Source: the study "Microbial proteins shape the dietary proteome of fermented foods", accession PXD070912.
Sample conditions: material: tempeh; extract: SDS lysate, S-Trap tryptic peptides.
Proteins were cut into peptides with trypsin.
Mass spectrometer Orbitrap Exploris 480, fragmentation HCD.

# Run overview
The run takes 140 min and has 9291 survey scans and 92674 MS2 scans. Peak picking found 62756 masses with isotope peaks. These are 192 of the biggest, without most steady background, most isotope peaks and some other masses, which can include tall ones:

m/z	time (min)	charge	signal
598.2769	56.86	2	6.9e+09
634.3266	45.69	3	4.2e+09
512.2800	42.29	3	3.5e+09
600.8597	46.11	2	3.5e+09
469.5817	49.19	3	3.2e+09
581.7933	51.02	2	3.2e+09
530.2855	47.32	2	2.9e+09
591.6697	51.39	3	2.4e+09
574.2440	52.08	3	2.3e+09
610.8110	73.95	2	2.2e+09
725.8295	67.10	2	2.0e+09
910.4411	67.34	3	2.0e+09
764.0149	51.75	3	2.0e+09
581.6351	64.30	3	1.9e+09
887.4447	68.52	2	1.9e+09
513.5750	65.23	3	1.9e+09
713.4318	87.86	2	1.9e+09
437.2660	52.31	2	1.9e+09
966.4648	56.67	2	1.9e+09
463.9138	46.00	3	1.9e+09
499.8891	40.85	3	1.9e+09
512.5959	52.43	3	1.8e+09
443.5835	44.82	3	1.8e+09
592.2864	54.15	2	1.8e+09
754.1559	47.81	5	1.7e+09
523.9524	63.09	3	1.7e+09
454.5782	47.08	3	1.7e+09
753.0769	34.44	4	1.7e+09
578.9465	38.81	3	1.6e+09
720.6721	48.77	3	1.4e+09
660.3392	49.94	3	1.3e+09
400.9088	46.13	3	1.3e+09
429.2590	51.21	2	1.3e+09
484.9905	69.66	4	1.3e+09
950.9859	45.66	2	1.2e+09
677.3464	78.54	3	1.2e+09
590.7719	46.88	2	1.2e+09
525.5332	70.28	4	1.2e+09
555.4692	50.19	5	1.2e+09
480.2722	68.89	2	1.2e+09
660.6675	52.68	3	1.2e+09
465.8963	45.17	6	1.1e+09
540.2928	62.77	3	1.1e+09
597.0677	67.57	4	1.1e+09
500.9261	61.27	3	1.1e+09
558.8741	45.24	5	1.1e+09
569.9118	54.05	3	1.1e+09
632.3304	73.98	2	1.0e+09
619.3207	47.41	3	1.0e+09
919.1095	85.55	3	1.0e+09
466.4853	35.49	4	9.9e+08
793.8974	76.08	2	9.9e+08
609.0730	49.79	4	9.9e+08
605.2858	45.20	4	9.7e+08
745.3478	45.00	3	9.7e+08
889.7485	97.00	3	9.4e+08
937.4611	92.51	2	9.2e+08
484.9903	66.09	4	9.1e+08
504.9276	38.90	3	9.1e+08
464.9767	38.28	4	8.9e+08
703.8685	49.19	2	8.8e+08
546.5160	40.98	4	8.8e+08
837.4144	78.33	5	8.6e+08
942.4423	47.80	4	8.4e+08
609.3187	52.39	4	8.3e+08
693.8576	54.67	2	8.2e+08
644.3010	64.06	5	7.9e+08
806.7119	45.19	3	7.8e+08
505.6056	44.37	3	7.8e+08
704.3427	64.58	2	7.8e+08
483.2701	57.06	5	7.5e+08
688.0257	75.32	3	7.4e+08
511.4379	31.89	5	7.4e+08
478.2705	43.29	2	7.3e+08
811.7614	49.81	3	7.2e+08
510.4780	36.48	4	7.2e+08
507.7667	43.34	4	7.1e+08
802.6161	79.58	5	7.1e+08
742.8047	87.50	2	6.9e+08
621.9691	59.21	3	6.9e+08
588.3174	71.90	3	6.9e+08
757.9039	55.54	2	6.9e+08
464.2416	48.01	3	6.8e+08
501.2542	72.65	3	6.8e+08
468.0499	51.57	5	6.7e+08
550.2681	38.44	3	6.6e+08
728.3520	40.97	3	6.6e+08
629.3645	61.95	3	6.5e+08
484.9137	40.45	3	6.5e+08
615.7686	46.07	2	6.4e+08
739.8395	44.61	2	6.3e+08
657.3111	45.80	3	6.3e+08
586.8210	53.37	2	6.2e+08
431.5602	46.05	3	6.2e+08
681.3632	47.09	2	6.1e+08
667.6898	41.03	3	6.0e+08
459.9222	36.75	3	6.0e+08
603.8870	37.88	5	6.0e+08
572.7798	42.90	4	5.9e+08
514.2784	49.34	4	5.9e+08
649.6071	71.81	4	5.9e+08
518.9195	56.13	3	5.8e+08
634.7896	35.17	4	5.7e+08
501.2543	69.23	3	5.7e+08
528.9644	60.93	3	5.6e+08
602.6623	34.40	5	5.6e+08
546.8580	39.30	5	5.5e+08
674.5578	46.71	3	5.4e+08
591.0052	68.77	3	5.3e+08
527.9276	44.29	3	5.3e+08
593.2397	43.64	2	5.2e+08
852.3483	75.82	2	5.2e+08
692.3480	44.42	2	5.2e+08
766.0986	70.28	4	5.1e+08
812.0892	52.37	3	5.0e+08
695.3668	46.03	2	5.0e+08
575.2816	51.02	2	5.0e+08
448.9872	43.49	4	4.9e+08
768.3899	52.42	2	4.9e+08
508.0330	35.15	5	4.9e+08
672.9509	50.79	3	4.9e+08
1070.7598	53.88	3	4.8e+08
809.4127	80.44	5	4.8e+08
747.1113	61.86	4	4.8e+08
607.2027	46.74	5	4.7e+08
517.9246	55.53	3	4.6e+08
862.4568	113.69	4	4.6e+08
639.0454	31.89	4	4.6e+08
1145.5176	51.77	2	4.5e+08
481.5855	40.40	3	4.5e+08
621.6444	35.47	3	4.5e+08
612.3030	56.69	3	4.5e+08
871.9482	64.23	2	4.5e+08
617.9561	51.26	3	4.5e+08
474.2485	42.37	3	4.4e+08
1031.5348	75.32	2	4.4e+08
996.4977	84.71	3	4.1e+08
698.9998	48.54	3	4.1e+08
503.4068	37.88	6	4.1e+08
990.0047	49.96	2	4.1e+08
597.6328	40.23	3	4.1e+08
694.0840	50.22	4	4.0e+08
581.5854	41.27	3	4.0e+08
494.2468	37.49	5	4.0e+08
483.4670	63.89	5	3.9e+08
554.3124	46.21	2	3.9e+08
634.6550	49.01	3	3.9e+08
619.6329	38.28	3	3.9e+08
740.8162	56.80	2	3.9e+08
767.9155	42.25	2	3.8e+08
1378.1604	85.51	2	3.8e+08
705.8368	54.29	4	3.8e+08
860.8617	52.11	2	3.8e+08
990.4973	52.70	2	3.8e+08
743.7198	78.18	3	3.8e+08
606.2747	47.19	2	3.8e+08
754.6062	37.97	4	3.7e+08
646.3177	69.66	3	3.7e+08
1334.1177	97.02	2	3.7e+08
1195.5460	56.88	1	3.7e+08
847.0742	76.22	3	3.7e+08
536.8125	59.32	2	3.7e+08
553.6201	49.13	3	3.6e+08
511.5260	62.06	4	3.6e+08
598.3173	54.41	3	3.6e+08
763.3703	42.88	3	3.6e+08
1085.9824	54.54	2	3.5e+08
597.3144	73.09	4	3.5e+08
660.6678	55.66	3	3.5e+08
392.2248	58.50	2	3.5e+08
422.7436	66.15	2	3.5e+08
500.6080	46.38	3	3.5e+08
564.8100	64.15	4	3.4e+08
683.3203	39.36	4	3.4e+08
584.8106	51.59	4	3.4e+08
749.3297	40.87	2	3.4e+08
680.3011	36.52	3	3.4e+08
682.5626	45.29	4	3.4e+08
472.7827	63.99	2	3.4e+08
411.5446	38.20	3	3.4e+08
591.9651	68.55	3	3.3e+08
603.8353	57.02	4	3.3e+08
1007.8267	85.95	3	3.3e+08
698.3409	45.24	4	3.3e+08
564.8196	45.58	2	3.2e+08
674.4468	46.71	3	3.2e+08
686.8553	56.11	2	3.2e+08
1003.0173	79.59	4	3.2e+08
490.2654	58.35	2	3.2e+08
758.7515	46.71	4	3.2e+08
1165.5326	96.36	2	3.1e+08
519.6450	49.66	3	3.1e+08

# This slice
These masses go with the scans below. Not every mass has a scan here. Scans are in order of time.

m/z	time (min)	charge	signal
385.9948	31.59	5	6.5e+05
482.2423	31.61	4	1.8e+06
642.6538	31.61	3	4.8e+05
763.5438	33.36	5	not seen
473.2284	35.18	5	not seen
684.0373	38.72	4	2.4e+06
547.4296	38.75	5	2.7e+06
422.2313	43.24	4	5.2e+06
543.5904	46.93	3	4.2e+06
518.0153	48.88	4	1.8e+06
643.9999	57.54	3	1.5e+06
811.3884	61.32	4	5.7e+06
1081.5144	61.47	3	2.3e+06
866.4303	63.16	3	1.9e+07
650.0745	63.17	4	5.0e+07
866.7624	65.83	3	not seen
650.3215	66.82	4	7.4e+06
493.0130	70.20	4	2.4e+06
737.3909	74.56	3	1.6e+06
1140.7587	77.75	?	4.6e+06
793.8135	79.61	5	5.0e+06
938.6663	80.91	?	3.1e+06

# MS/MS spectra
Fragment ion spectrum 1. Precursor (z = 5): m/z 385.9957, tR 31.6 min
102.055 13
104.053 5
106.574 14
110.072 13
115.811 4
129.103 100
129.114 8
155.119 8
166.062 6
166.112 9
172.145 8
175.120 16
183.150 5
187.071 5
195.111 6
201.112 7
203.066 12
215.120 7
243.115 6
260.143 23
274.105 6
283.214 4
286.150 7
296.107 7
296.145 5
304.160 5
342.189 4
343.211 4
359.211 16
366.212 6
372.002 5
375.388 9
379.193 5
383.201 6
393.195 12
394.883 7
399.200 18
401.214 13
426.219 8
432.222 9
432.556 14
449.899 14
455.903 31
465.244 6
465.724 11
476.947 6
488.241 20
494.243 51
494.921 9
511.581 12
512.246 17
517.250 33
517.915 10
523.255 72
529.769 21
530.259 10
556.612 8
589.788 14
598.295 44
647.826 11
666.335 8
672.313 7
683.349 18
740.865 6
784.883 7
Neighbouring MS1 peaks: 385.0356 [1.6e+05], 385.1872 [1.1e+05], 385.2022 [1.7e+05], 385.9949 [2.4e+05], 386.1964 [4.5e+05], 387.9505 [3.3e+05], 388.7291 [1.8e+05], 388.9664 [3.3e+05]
ID: KMVSDAVHKREDEPER - secure, 99%
Peak assignments: 102.055 (immonium E); 104.053 (immonium M); 110.072 (immonium H); 129.114 (immonium R); 175.120 (y1); 187.071 (int. DA); 201.112 (y3++); 203.066 (int. SD); 243.115 (b2-NH3); 260.143 (b2); 274.105 (int. SDA); 286.150 (y2-H2O); 304.160 (y2); 342.189 (b3-NH3); 359.211 (b3); 383.201 (y3-H2O); 399.200 (y9+++); 401.214 (y3); 432.222 (y10+++); 432.556 (y10+++ isotope); 455.903 (y11+++); 465.724 (y7++); 494.243 (y12+++); 512.246 (y4-H2O); 523.255 (y13+++); 529.769 (y8++); 530.259 (y4); 589.788 (y9-NH3++); 598.295 (y9++); 647.826 (y10++); 683.349 (y11++); 740.865 (y12++)

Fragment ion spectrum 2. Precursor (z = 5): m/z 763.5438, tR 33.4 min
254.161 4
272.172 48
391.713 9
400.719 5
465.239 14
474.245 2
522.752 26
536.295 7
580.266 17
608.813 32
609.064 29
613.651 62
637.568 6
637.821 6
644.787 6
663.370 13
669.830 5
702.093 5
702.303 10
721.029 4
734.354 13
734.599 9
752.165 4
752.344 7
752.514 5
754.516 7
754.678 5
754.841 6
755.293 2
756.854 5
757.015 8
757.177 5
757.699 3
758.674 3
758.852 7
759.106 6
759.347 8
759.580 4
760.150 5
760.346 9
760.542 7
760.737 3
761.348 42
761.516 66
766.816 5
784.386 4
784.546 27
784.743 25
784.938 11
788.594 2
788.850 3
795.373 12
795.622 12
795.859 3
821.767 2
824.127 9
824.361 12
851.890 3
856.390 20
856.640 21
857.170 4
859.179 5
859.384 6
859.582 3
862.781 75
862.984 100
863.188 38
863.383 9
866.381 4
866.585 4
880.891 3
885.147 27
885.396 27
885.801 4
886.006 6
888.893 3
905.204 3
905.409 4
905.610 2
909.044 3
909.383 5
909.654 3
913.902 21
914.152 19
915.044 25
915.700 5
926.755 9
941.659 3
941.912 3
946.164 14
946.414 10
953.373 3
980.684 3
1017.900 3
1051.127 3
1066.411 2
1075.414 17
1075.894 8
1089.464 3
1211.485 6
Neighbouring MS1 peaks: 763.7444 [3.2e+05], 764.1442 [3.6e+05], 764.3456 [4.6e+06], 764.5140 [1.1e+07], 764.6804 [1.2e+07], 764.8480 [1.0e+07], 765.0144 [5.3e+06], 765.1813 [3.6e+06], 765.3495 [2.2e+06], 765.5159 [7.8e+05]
ID: RPSHGKHEDDEDEDEEEDQPRPDHPPQRPSRP - probable, 90%
Peak assignments: 254.161 (b2); 272.172 (y2); 391.713 (b7-H2O++); 400.719 (b7++); 465.239 (b8++); 522.752 (b9++); 536.295 (y9++); 580.266 (b10++); 644.787 (b11++); 663.370 (b6); 702.303 (b12++); 766.816 (b13++); 915.044 (b23+++); 953.373 (b16++); 1017.900 (b17++); 1066.411 (b18-H2O++); 1075.414 (b18++)

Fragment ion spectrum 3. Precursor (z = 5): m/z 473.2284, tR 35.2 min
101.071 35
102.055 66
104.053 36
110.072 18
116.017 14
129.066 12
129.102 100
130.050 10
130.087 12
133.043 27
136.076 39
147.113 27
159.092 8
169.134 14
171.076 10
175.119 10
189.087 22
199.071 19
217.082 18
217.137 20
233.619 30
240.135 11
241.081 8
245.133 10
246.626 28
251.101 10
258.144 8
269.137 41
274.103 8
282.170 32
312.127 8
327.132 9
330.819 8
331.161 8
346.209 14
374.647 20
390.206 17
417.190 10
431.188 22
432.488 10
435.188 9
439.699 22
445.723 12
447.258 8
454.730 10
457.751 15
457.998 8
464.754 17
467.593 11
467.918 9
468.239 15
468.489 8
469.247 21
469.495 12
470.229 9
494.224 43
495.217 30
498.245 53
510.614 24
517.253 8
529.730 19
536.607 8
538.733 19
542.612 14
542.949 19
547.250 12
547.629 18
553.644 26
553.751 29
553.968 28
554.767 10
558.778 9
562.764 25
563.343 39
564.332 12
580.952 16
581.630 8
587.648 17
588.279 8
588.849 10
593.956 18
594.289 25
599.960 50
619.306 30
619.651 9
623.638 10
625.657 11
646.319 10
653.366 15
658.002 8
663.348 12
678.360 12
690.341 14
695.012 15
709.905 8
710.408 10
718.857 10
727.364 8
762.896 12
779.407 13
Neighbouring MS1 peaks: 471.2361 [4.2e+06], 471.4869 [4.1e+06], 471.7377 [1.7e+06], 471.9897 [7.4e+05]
ID: SKDYAGDTAQKTKDYAGDTAQK - secure, 99%
Peak assignments: 101.071 (immonium Q); 129.102 (y1-H2O); 130.087 (y1-NH3); 136.076 (immonium Y); 147.113 (y1); 258.144 (y2-NH3); 331.161 (b3); 346.209 (y3); 447.258 (y4); 494.224 (b4); 542.612 (y15+++); 542.949 (y15+++ isotope); 547.250 (b5-H2O); 580.952 (y16+++); 599.960 (y17+++); 619.306 (y6); 623.638 (y18+++); 663.348 (y12++); 690.341 (y7); 718.857 (y13-NH3++); 727.364 (y13++); 762.896 (y14++)

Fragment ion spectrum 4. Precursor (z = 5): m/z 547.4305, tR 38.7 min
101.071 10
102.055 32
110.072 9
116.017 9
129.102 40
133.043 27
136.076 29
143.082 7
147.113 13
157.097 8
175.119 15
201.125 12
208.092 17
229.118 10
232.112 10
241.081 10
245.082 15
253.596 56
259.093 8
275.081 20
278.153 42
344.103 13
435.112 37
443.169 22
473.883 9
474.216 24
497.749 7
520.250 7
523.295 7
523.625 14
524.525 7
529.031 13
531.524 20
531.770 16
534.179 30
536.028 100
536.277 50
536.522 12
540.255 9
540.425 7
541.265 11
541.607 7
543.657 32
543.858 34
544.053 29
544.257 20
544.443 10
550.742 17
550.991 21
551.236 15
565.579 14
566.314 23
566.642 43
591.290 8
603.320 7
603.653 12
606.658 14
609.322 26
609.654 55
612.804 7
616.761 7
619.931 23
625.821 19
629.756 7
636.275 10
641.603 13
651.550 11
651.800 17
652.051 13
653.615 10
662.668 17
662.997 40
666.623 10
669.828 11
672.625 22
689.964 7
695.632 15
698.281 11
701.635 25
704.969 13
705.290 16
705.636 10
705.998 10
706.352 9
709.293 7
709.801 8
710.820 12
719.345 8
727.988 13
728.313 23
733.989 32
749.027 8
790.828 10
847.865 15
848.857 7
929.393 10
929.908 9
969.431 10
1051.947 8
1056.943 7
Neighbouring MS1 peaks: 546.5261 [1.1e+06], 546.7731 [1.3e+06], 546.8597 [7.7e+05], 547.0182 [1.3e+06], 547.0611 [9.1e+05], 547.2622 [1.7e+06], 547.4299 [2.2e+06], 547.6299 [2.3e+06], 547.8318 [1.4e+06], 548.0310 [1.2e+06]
ID: C[Carbamidomethyl]NC[Carbamidomethyl]VPSGTYGNKHEC[Carbamidomethyl]PC[Carbamidomethyl]YRDMK - secure, 99%
Peak assignments: 102.055 (immonium E); 110.072 (immonium H); 129.102 (y1-H2O); 133.043 (a1); 136.076 (immonium Y); 147.113 (y1); 275.081 (b2); 278.153 (y2); 435.112 (b3); 534.179 (b4); 565.579 (y13+++); 619.931 (y14+++); 629.756 (y9++); 653.615 (y15+++); 672.625 (y16+++); 698.281 (y10++); 701.635 (y17+++); 733.989 (y18+++); 847.865 (y13++); 929.393 (y14++); 969.431 (y7); 1051.947 (y17++)

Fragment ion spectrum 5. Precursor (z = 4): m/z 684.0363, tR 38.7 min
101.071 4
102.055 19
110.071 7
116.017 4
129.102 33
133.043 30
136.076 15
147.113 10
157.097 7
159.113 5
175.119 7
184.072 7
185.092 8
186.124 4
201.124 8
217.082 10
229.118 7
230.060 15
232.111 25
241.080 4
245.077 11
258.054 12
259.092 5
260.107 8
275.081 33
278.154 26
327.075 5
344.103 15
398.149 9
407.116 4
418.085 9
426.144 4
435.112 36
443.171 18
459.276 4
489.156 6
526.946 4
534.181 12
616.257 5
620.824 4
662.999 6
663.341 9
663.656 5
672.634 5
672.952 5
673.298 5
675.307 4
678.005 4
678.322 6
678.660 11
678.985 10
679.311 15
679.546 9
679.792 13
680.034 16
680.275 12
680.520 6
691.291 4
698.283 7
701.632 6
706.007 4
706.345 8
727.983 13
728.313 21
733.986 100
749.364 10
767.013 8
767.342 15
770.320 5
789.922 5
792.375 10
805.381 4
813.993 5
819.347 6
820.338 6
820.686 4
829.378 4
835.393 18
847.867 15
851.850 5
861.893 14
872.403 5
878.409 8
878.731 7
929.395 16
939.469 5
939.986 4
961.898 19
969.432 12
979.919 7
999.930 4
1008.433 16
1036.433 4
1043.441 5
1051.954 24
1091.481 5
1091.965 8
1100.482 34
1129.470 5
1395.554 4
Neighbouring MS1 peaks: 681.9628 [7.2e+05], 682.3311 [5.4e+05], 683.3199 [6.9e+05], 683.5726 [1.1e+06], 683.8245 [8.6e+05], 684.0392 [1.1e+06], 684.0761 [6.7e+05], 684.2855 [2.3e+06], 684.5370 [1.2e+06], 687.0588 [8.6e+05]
Same neutral mass as scan 4, in a different charge state and at about the same time. Recurring here: scan 4's y7, y10++, y13++, y14++, y16+++, y17++, y17+++ and y18+++.
ID: C[Carbamidomethyl]NC[Carbamidomethyl]VPSGTYGNKHEC[Carbamidomethyl]PC[Carbamidomethyl]YRDMK - secure, 99%
Peak assignments: 102.055 (immonium E); 110.071 (immonium H); 129.102 (y1-H2O); 133.043 (a1); 136.076 (immonium Y); 147.113 (y1); 157.097 (int. PS-CO); 185.092 (int. PS); 232.111 (int. C[Carbamidomethyl]V-CO); 258.054 (b2-NH3); 260.107 (int. C[Carbamidomethyl]V); 275.081 (b2); 278.154 (y2); 407.116 (a3); 418.085 (b3-NH3); 435.112 (b3); 534.181 (b4); 672.634 (y16+++); 698.283 (y10++); 701.632 (y17+++); 733.986 (y18+++); 767.013 (y19+++); 767.342 (y19+++ isotope); 819.347 (y12++); 820.338 (y20+++); 847.867 (y13++); 929.395 (y14++); 969.432 (y7); 979.919 (y15++); 999.930 (y16-NH3++); 1008.433 (y16++); 1043.441 (y17-NH3++); 1051.954 (y17++); 1091.481 (y18-H2O++); 1091.965 (y18-NH3++); 1100.482 (y18++); 1129.470 (y8); 1395.554 (y10)

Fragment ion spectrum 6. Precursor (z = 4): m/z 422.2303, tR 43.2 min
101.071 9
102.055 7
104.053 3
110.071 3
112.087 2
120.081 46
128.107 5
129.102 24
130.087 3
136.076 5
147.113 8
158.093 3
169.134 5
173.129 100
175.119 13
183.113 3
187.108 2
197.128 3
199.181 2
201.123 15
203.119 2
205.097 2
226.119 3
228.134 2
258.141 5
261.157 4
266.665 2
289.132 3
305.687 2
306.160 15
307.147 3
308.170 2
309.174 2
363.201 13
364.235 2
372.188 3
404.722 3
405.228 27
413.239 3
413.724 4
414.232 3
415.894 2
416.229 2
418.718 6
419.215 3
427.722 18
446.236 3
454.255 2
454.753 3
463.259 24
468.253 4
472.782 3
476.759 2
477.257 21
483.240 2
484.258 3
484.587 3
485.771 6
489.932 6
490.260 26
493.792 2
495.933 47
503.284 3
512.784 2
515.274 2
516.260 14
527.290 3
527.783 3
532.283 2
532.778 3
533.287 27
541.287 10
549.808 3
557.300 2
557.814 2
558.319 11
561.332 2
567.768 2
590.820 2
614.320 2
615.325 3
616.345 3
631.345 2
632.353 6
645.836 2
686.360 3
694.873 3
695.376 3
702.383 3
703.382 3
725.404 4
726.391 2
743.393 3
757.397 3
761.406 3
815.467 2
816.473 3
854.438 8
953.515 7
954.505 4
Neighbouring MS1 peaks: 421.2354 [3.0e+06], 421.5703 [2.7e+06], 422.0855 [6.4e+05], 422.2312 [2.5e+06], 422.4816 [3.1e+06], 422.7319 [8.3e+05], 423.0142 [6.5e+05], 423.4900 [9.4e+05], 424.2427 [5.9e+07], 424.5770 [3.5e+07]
ID: SIPVRKEDEVQVMR - secure, 99%
Peak assignments: 101.071 (immonium Q); 102.055 (immonium E); 104.053 (immonium M); 112.087 (immonium R-NH3); 158.093 (y1-NH3); 169.134 (int. PV-CO); 173.129 (a2); 175.119 (y1); 183.113 (b2-H2O); 197.128 (int. PV); 201.123 (b2); 203.119 (y3++); 228.134 (int. VQ); 289.132 (y2-NH3); 306.160 (y2); 308.170 (y5-NH3++); 309.174 (b8+++); 405.228 (y3); 454.255 (b8-H2O++); 463.259 (b8++); 495.933 (y12+++); 515.274 (y4-H2O); 516.260 (y4-NH3); 527.783 (b9++); 533.287 (y4); 615.325 (y5-NH3); 632.353 (y5); 686.360 (y11-NH3++); 694.873 (y11++); 695.376 (y11++ isotope); 743.393 (y12++); 761.406 (y6)
Probable co-eluting peptide: FGNKLAQIENK (3+, m/z 421.24): 147.113 (y1); 205.097 (b2); 261.157 (y2); 503.284 (y4); 631.345 (y5); 702.383 (y6); 815.467 (y7)

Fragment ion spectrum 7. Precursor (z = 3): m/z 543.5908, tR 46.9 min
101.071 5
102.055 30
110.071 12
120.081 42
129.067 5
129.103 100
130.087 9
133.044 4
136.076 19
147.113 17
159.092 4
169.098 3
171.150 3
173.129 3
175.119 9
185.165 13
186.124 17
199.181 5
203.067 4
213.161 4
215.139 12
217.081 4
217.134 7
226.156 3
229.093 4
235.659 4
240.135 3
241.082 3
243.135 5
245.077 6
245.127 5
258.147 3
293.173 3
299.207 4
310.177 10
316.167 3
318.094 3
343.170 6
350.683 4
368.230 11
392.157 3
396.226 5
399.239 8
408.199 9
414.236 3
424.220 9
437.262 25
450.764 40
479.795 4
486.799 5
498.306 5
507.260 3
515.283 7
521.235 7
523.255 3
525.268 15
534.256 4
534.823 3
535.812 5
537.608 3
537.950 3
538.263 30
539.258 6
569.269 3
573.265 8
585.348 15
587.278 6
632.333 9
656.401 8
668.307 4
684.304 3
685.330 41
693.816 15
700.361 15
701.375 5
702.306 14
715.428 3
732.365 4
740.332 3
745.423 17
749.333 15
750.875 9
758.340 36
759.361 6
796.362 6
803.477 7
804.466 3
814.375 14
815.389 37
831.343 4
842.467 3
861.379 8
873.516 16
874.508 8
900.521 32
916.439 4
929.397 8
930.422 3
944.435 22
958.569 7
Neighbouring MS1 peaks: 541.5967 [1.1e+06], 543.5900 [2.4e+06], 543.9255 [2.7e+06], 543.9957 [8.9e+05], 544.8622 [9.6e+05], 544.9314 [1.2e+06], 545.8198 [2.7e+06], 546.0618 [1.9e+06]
ID: IERVSDDEFNNYK - uncertain, 50%; alternatively LERVSDDEFNNYK - uncertain, 50%
Peak assignments, assuming the first: 102.055 (immonium E); 120.081 (immonium F); 129.103 (y1-H2O); 130.087 (y1-NH3); 136.076 (immonium Y); 147.113 (y1); 215.139 (a2); 243.135 (b2); 293.173 (b5++); 310.177 (y2); 318.094 (int. SDD); 343.170 (y5++); 350.683 (b6++); 392.157 (int. NNY); 399.239 (b3); 408.199 (b7++); 424.220 (y3); 498.306 (b4); 521.235 (y4-NH3); 538.263 (y4); 668.307 (y5-NH3); 685.330 (y5); 693.816 (y11++); 700.361 (b6); 749.333 (y12-H2O++); 758.340 (y12++); 796.362 (y6-H2O); 814.375 (y6); 815.389 (b7); 916.439 (a8); 929.397 (y7); 944.435 (b8)

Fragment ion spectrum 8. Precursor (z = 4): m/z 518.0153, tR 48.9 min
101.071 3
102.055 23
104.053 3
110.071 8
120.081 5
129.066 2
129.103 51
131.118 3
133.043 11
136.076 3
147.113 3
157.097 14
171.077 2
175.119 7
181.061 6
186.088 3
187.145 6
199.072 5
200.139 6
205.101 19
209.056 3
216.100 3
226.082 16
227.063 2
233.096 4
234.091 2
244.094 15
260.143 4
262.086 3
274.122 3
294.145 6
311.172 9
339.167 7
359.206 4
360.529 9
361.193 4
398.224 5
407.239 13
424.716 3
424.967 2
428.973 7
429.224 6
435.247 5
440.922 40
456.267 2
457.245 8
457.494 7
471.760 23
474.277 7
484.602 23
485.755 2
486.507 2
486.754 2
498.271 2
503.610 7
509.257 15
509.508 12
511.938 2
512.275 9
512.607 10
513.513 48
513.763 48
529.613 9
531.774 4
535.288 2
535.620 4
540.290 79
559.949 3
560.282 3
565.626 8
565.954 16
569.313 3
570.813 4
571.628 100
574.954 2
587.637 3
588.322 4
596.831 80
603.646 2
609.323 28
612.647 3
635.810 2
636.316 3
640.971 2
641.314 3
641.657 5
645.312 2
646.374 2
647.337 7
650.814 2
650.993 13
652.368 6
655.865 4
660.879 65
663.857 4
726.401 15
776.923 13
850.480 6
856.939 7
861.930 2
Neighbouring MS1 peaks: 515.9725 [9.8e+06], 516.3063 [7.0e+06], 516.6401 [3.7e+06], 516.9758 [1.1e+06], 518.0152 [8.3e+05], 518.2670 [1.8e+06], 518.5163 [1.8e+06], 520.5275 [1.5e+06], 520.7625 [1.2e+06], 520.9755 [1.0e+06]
ID: ENIC[Carbamidomethyl]TMKLHENIARPSR - secure, 99%
Peak assignments: 102.055 (a1); 104.053 (immonium M); 110.071 (immonium H); 133.043 (immonium C(cam)); 175.119 (y1); 205.101 (int. TM-CO); 216.100 (a2); 226.082 (b2-H2O); 233.096 (int. TM); 234.091 (int. C[Carbamidomethyl]T-CO); 244.094 (b2); 260.143 (int. MK); 262.086 (int. C[Carbamidomethyl]T); 274.122 (int. IC[Carbamidomethyl]); 339.167 (b3-H2O); 359.206 (y3); 360.529 (y9+++); 361.193 (int. TMK); 398.224 (y10+++); 407.239 (y7++); 428.973 (y14++++); 429.224 (y14++++ isotope); 440.922 (y11+++); 457.245 (y15++++); 457.494 (y15++++ isotope); 471.760 (y8++); 474.277 (int. TMKL); 484.602 (y12+++); 485.755 (y16++++); 513.513 (precursor-H2O++++); 513.763 (precursor-NH3++++); 531.774 (y9-NH3++); 540.290 (y9++); 569.313 (y5-NH3); 571.628 (y14+++); 588.322 (y10-NH3++); 596.831 (y10++); 609.323 (y15+++); 647.337 (y16+++); 652.368 (y11-NH3++); 660.879 (y11++); 726.401 (y12++); 776.923 (y13++); 856.939 (y14++)

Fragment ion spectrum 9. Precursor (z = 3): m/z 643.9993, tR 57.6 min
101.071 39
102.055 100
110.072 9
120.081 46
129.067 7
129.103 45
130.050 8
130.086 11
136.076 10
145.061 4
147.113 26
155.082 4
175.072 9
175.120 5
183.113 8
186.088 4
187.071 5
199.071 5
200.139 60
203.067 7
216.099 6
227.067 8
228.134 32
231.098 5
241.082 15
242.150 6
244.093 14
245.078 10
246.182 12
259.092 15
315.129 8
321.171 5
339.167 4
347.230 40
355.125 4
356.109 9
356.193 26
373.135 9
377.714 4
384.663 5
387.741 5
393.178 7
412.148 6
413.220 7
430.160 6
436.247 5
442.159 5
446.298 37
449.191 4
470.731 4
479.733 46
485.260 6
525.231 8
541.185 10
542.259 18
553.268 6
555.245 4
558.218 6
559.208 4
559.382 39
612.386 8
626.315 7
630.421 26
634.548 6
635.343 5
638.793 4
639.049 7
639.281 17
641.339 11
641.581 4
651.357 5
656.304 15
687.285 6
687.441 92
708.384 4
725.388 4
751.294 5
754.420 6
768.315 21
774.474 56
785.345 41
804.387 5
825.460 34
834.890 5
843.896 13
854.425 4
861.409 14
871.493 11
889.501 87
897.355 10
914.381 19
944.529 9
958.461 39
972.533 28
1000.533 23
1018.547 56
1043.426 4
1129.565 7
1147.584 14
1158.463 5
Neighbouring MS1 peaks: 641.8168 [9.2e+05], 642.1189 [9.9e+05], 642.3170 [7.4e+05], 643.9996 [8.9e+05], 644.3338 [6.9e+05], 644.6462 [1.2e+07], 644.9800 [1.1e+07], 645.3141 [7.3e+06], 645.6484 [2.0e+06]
ID: RQVQELAFPGSAQDVER - favoured, 75%; alternatively something unlisted - outside chance, 25%
Peak assignments: 101.071 (immonium Q); 102.055 (immonium E); 120.081 (immonium F); 175.120 (y1); 321.171 (b5++); 377.714 (b6++); 470.731 (y9-H2O++); 479.733 (y9++); 553.268 (y10++); 641.339 (b5); 754.420 (b6); 804.387 (y7); 825.460 (b7); 861.409 (y8); 944.529 (a8); 958.461 (y9); 972.533 (b8)

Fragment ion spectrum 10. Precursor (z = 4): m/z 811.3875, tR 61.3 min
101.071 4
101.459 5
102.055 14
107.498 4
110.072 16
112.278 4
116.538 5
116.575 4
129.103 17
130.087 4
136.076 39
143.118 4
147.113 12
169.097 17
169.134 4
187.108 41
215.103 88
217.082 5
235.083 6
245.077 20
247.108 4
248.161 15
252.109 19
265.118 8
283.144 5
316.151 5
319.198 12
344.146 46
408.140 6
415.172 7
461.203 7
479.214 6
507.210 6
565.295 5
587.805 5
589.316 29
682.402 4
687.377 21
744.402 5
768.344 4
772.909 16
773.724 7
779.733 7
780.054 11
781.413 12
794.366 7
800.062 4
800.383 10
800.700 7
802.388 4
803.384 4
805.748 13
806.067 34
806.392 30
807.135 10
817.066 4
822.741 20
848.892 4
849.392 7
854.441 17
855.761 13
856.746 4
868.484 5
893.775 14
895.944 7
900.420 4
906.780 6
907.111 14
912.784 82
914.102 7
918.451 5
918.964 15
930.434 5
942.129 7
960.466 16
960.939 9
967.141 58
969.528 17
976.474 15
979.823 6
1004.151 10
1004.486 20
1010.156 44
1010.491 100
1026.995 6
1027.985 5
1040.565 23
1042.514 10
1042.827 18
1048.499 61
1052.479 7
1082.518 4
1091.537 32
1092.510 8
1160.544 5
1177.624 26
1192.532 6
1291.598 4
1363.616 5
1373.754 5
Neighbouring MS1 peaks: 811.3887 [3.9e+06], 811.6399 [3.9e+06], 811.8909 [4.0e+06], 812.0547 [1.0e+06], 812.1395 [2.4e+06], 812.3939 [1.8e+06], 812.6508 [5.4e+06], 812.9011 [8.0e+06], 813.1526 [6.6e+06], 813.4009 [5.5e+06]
ID: VDEYGNVERQTDEYGNPVHATSVTYVATK - secure, 99%
Peak assignments: 101.071 (immonium Q); 102.055 (immonium E); 110.072 (immonium H); 129.103 (y1-H2O); 130.087 (y1-NH3); 136.076 (immonium Y); 147.113 (y1); 187.108 (a2); 215.103 (b2); 217.082 (int. TD); 245.077 (int. DE); 247.108 (int. TY-H2O); 248.161 (y2); 265.118 (int. TY); 316.151 (a3); 319.198 (y3); 344.146 (b3); 408.140 (int. DEY); 479.214 (a4); 507.210 (b4); 589.316 (y11++); 687.377 (y13++); 744.402 (y14++); 768.344 (b13++); 772.909 (y15++); 807.135 (precursor-NH3++++); 822.741 (y22+++); 854.441 (y16++); 855.761 (y23+++); 868.484 (y8); 893.775 (y24+++); 912.784 (y25+++); 918.964 (y17++); 967.141 (y26+++); 969.528 (y9); 976.474 (y18++); 1010.156 (y27+++); 1010.491 (y27+++ isotope); 1026.995 (y19++); 1040.565 (y10); 1048.499 (y28+++); 1082.518 (y20-NH3++); 1177.624 (y11); 1291.598 (b11); 1373.754 (y13)

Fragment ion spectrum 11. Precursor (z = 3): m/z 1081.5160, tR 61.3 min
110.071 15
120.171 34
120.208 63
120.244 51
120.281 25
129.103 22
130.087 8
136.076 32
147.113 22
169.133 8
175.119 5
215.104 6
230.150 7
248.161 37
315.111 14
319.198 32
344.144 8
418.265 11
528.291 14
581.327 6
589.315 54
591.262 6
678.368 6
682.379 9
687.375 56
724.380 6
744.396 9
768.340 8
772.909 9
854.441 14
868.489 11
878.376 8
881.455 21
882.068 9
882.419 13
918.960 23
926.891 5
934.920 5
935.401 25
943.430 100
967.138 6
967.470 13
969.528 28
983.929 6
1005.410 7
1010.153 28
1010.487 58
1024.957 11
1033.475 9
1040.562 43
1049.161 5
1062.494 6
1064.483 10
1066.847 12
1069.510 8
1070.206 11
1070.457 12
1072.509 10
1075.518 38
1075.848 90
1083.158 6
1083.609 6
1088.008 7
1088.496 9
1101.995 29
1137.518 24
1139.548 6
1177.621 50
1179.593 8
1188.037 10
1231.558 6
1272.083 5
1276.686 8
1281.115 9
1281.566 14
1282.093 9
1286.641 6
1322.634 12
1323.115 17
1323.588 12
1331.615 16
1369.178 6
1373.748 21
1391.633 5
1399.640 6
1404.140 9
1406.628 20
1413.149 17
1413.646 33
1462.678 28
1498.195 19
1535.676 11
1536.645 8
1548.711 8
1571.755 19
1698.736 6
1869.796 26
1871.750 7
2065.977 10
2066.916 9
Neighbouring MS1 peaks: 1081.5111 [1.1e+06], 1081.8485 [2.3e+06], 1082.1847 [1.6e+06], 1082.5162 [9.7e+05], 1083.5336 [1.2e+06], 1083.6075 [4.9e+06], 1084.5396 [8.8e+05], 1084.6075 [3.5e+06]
Same neutral mass as scan 10, in a different charge state and at about the same time. The peaks in common include that scan's y13, y13++, y14++, y15++, y16++, y17++, y26+++ and y27+++.
ID: VDEYGNVERQTDEYGNPVHATSVTYVATK - secure, 99%
Peak assignments: 110.071 (immonium H); 129.103 (y1-H2O); 130.087 (y1-NH3); 136.076 (immonium Y); 147.113 (y1); 215.104 (b2); 230.150 (y2-H2O); 248.161 (y2); 319.198 (y3); 344.144 (b3); 418.265 (y4); 581.327 (y5); 589.315 (y11++); 678.368 (y13-H2O++); 682.379 (y6); 687.375 (y13++); 744.396 (y14++); 768.340 (b13++); 772.909 (y15++); 854.441 (y16++); 868.489 (y8); 878.376 (b15++); 918.960 (y17++); 926.891 (b16-NH3++); 935.401 (b16++); 967.138 (y26+++); 967.470 (y18-H2O++); 969.528 (y9); 983.929 (b17++); 1010.153 (y27+++); 1010.487 (y27+++ isotope); 1024.957 (b18-NH3++); 1033.475 (b18++); 1040.562 (y10); 1062.494 (b9); 1075.518 (precursor-H2O+++); 1075.848 (precursor-NH3+++); 1101.995 (b19++); 1137.518 (b20++); 1177.621 (y11); 1188.037 (b21++); 1231.558 (b22++); 1272.083 (b23-H2O++); 1276.686 (y12); 1323.115 (b24-NH3++); 1331.615 (b24++); 1373.748 (y13); 1404.140 (b25-H2O++); 1406.628 (b12); 1413.149 (b25++); 1413.646 (b25++ isotope); 1462.678 (b26++); 1498.195 (b27++); 1535.676 (b13); 1548.711 (b28++); 1698.736 (b14); 1869.796 (b16)

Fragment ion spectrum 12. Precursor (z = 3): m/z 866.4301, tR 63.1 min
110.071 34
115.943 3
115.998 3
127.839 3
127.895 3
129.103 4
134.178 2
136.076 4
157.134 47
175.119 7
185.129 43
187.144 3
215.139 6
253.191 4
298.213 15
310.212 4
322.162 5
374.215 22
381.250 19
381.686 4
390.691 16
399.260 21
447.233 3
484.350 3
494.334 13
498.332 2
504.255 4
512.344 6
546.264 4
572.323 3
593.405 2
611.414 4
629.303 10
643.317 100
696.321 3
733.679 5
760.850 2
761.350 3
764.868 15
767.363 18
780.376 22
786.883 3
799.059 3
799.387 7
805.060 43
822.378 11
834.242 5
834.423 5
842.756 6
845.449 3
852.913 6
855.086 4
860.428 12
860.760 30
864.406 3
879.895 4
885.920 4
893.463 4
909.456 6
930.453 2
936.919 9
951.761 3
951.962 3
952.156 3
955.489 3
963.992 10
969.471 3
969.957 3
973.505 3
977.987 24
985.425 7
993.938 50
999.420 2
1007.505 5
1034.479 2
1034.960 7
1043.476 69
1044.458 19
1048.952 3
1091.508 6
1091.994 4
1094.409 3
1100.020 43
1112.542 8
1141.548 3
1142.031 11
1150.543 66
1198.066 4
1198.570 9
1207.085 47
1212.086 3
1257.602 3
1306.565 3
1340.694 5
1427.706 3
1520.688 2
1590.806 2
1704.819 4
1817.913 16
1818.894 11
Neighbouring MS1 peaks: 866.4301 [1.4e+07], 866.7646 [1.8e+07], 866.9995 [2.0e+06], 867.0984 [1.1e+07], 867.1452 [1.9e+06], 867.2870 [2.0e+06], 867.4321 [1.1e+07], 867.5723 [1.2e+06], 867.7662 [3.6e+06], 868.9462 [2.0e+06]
ID: AILTLVNNDDRDSYNLHPGDAQR - secure, 99%
Peak assignments: 110.071 (immonium H); 136.076 (immonium Y); 157.134 (a2); 175.119 (y1); 185.129 (b2); 187.144 (int. LT-CO); 215.139 (int. LT); 298.213 (b3); 322.162 (y6++); 374.215 (y3); 381.250 (b4-H2O); 381.686 (y7-H2O++); 390.691 (y7++); 399.260 (b4); 447.233 (y8++); 484.350 (a5); 494.334 (b5-H2O); 504.255 (y9++); 512.344 (b5); 546.264 (y5); 593.405 (b6-H2O); 611.414 (b6); 629.303 (y11++); 643.317 (y6); 764.868 (y13++); 767.363 (y20+++); 780.376 (y7); 786.883 (b14-H2O++); 805.060 (y21+++); 822.378 (y14++); 842.756 (y22+++); 852.913 (b15++); 860.428 (precursor-H2O+++); 860.760 (precursor-NH3+++); 879.895 (y15++); 893.463 (y8); 909.456 (b16++); 936.919 (y16++); 969.471 (b17-NH3++); 977.987 (b17++); 985.425 (y17-NH3++); 993.938 (y17++); 1007.505 (y9); 1034.960 (y18-NH3++); 1043.476 (y18++); 1091.508 (y19-NH3++); 1100.020 (y19++); 1112.542 (b20++); 1142.031 (y20-NH3++); 1150.543 (y20++); 1198.066 (y21-H2O++); 1198.570 (y21-NH3++); 1207.085 (y21++); 1212.086 (b22++); 1257.602 (y11); 1340.694 (b12); 1427.706 (b13); 1704.819 (b15); 1817.913 (b16)

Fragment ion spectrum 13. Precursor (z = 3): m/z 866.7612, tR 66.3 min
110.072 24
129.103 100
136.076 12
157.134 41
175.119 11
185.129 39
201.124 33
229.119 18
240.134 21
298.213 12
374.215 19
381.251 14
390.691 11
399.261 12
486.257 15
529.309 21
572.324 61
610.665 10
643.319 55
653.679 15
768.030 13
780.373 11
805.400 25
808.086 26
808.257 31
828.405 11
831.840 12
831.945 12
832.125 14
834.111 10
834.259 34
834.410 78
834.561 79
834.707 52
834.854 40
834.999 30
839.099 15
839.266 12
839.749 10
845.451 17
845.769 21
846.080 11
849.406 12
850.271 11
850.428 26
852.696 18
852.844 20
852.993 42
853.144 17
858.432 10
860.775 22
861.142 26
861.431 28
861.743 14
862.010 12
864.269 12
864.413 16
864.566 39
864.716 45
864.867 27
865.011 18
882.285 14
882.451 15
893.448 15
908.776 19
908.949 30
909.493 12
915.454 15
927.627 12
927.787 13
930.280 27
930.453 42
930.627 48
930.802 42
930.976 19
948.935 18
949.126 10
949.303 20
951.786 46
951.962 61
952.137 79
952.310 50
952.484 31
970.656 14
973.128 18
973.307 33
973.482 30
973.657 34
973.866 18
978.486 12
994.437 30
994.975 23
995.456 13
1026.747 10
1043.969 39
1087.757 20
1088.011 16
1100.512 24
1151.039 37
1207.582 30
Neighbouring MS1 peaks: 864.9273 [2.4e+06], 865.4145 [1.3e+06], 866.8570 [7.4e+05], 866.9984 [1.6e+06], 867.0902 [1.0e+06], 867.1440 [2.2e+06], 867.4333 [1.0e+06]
ID: AILTLVNNDDRDSYN[Deamidated]LHPGDAQR - uncertain, 45%; alternatively AILTLVN[Deamidated]NDDRDSYNLHPGDAQR - outside chance, 25%; alternatively AILTLVNN[Deamidated]DDRDSYNLHPGDAQR - outside chance, 10%; alternatively something unlisted - outside chance, 20%
Peak assignments, assuming the first: 110.072 (immonium H); 136.076 (immonium Y); 157.134 (a2); 175.119 (y1); 185.129 (b2); 298.213 (b3); 374.215 (y3); 381.251 (b4-H2O); 390.691 (y7++); 399.261 (b4); 643.319 (y6); 780.373 (y7); 893.448 (y8); 978.486 (b17++); 994.437 (y17++); 1043.969 (y18++); 1100.512 (y19++); 1151.039 (y20++); 1207.582 (y21++)

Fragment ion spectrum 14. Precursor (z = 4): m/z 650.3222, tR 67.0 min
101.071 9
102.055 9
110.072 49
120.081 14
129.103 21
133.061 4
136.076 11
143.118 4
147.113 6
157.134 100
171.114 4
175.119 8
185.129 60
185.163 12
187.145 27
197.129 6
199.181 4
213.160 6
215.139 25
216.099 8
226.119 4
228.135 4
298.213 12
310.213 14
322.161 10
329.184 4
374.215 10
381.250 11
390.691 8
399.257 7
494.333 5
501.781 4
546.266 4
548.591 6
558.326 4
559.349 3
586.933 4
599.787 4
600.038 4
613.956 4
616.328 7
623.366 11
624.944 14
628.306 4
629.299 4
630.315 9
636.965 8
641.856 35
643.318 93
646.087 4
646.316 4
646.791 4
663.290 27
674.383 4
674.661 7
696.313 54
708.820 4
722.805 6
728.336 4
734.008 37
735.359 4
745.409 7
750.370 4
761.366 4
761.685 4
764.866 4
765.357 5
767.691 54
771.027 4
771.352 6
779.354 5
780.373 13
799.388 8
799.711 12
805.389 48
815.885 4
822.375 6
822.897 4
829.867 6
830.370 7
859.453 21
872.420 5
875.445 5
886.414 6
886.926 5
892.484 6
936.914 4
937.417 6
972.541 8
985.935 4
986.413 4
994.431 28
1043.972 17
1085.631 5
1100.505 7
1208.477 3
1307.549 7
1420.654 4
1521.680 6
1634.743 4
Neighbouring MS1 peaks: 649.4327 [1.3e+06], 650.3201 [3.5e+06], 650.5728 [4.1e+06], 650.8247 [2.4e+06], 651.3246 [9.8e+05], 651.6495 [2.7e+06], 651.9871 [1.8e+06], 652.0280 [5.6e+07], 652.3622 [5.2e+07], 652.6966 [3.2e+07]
Relative to scan 12, this peptide measures about 0.99 Da heavier. Shared peaks include scan 12's y6, y6++, y7, y7++, y11++, y13++, y14++ and y16++. Shifted by that mass, divided by the ion's charge: that scan's y17++ to 994.431, y18++ to 1043.972, y19++ to 1100.505, y20+++ to 767.691, y21+++ to 805.389.
ID: AILTLVN[Deamidated]NDDRDSYNLHPGDAQR - uncertain, 60%; alternatively AILTLVNN[Deamidated]DDRDSYNLHPGDAQR - outside chance, 35%
Peak assignments, assuming the first: 101.071 (immonium Q); 110.072 (immonium H); 136.076 (immonium Y); 157.134 (a2); 175.119 (y1); 185.129 (b2); 187.145 (int. LT-CO); 197.129 (int. LT-H2O); 213.160 (int. LV); 215.139 (int. LT); 228.135 (int. NL); 298.213 (b3); 322.161 (y6++); 374.215 (y3); 381.250 (b4-H2O); 390.691 (y7++); 399.257 (b4); 494.333 (b5-H2O); 546.266 (y5); 548.591 (y14+++); 586.933 (y15+++); 624.944 (y16+++); 629.299 (y11++); 643.318 (y6); 663.290 (y17+++); 696.313 (y18+++); 734.008 (y19+++); 764.866 (y13++); 767.691 (y20+++); 780.373 (y7); 805.389 (y21+++); 822.375 (y14++); 875.445 (y8-H2O); 936.914 (y16++); 937.417 (y16++ isotope); 994.431 (y17++); 1043.972 (y18++); 1100.505 (y19++)

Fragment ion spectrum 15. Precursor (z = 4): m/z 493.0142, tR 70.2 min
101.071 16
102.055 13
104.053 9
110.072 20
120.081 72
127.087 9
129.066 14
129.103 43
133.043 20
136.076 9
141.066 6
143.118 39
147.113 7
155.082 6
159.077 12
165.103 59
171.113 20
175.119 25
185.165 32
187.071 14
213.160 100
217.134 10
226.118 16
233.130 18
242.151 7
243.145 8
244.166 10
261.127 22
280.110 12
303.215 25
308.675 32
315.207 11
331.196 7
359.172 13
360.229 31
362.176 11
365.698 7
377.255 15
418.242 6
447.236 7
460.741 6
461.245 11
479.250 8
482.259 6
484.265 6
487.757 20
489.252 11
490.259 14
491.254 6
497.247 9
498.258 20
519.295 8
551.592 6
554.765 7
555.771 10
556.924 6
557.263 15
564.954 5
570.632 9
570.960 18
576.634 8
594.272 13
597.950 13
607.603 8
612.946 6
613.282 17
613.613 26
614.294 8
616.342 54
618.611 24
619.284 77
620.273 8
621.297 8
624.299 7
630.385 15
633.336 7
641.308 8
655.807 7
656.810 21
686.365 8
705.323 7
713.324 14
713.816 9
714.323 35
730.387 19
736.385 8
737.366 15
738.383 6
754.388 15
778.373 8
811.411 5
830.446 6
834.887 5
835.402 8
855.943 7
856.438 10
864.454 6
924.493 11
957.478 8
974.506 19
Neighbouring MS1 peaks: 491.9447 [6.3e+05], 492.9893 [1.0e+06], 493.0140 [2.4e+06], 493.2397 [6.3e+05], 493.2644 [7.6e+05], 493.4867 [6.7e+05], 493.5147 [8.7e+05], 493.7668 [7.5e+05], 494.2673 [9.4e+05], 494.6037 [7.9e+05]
ID: AGIQEVHFLPFNPTDKR - secure, 99%
Peak assignments: 101.071 (a2); 102.055 (immonium E); 110.072 (immonium H); 120.081 (immonium F); 129.066 (b2); 175.119 (y1); 242.151 (b3); 303.215 (y2); 308.675 (y5++); 359.172 (int. PFN); 365.698 (y6++); 418.242 (y3); 479.250 (y8-NH3++); 487.757 (y8++); 519.295 (y4); 576.634 (y14+++); 616.342 (y5); 633.336 (y16+++); 686.365 (y11++); 730.387 (y6); 855.943 (y14-NH3++); 856.438 (y14-NH3++ isotope); 864.454 (y14++); 957.478 (y8-NH3); 974.506 (y8)

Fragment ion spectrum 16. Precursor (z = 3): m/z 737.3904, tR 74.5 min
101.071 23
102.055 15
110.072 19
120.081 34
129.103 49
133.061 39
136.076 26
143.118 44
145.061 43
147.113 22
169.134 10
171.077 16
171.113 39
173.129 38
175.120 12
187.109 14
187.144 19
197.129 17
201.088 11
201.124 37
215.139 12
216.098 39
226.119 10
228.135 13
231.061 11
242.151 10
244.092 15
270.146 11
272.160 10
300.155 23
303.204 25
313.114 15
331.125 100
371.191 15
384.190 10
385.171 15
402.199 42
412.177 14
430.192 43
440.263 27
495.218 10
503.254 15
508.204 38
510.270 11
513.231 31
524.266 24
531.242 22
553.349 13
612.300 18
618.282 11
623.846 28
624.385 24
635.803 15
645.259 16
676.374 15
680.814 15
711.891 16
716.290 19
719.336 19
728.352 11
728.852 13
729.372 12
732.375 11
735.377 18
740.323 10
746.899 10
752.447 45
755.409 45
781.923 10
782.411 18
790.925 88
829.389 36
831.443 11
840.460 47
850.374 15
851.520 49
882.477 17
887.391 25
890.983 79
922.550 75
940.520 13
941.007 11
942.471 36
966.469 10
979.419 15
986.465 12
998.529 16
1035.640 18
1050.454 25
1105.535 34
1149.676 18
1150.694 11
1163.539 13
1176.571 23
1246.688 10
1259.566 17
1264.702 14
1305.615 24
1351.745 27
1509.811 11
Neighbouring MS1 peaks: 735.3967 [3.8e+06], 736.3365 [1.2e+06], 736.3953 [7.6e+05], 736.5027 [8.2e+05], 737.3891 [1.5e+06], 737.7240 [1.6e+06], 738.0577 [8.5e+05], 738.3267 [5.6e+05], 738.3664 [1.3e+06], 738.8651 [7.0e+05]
ID: SGADVTVASASDNLAVQALHGVK - secure, 99%
Peak assignments: 101.071 (immonium Q); 110.072 (immonium H); 129.103 (y1-H2O); 145.061 (b2); 147.113 (y1); 173.129 (int. VT-CO); 201.124 (int. VT); 216.098 (b3); 228.135 (int. NL); 244.092 (int. GAD); 272.160 (int. TVA); 303.204 (y3); 313.114 (b4-H2O); 331.125 (b4); 402.199 (a5); 430.192 (b5); 440.263 (y4); 513.231 (b6-H2O); 531.242 (b6); 553.349 (y5); 612.300 (b7-H2O); 623.846 (y12-H2O++); 624.385 (y6); 676.374 (y13++); 711.891 (y14++); 746.899 (y15-NH3++); 752.447 (y7); 755.409 (y15++); 781.923 (y16-H2O++); 782.411 (y16-NH3++); 790.925 (y16++); 840.460 (y17++); 851.520 (y8); 882.477 (y18-NH3++); 890.983 (y18++); 922.550 (y9); 940.520 (y19++); 1035.640 (y10); 1149.676 (y11); 1246.688 (y12-H2O); 1264.702 (y12); 1351.745 (y13); 1509.811 (y15)
Probable co-eluting peptide: AVEAYLLAHPDYN (2+, m/z 738.36): 133.061 (y1); 171.113 (b2); 300.155 (b3); 371.191 (b4); 508.204 (y4); 829.389 (y7); 942.471 (y8); 1105.535 (y9); 1176.571 (y10); 1305.615 (y11)

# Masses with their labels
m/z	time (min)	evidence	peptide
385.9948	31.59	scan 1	KMVSDAVHKREDEPER
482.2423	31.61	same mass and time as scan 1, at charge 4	KMVSDAVHKREDEPER
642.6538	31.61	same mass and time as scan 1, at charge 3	KMVSDAVHKREDEPER
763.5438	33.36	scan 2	RPSHGKHEDDEDEDEEEDQPRPDHPPQRPSRP
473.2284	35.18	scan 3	SKDYAGDTAQKTKDYAGDTAQK
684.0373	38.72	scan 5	C[Carbamidomethyl]NC[Carbamidomethyl]VPSGTYGNKHEC[Carbamidomethyl]PC[Carbamidomethyl]YRDMK
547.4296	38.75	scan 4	C[Carbamidomethyl]NC[Carbamidomethyl]VPSGTYGNKHEC[Carbamidomethyl]PC[Carbamidomethyl]YRDMK
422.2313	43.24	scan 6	SIPVRKEDEVQVMR
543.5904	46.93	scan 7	IERVSDDEFNNYK (I or L uncertain)
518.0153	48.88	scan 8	ENIC[Carbamidomethyl]TMKLHENIARPSR
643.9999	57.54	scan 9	RQVQELAFPGSAQDVER (uncertain)
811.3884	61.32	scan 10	VDEYGNVERQTDEYGNPVHATSVTYVATK
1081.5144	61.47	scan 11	VDEYGNVERQTDEYGNPVHATSVTYVATK
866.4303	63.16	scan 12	AILTLVNNDDRDSYNLHPGDAQR
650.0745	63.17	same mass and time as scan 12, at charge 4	AILTLVNNDDRDSYNLHPGDAQR
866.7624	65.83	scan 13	AILTLVNNDDRDSYN[Deamidated]LHPGDAQR (site uncertain)
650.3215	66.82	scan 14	AILTLVN[Deamidated]NDDRDSYNLHPGDAQR (site uncertain)
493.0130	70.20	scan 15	AGIQEVHFLPFNPTDKR
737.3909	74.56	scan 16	SGADVTVASASDNLAVQALHGVK
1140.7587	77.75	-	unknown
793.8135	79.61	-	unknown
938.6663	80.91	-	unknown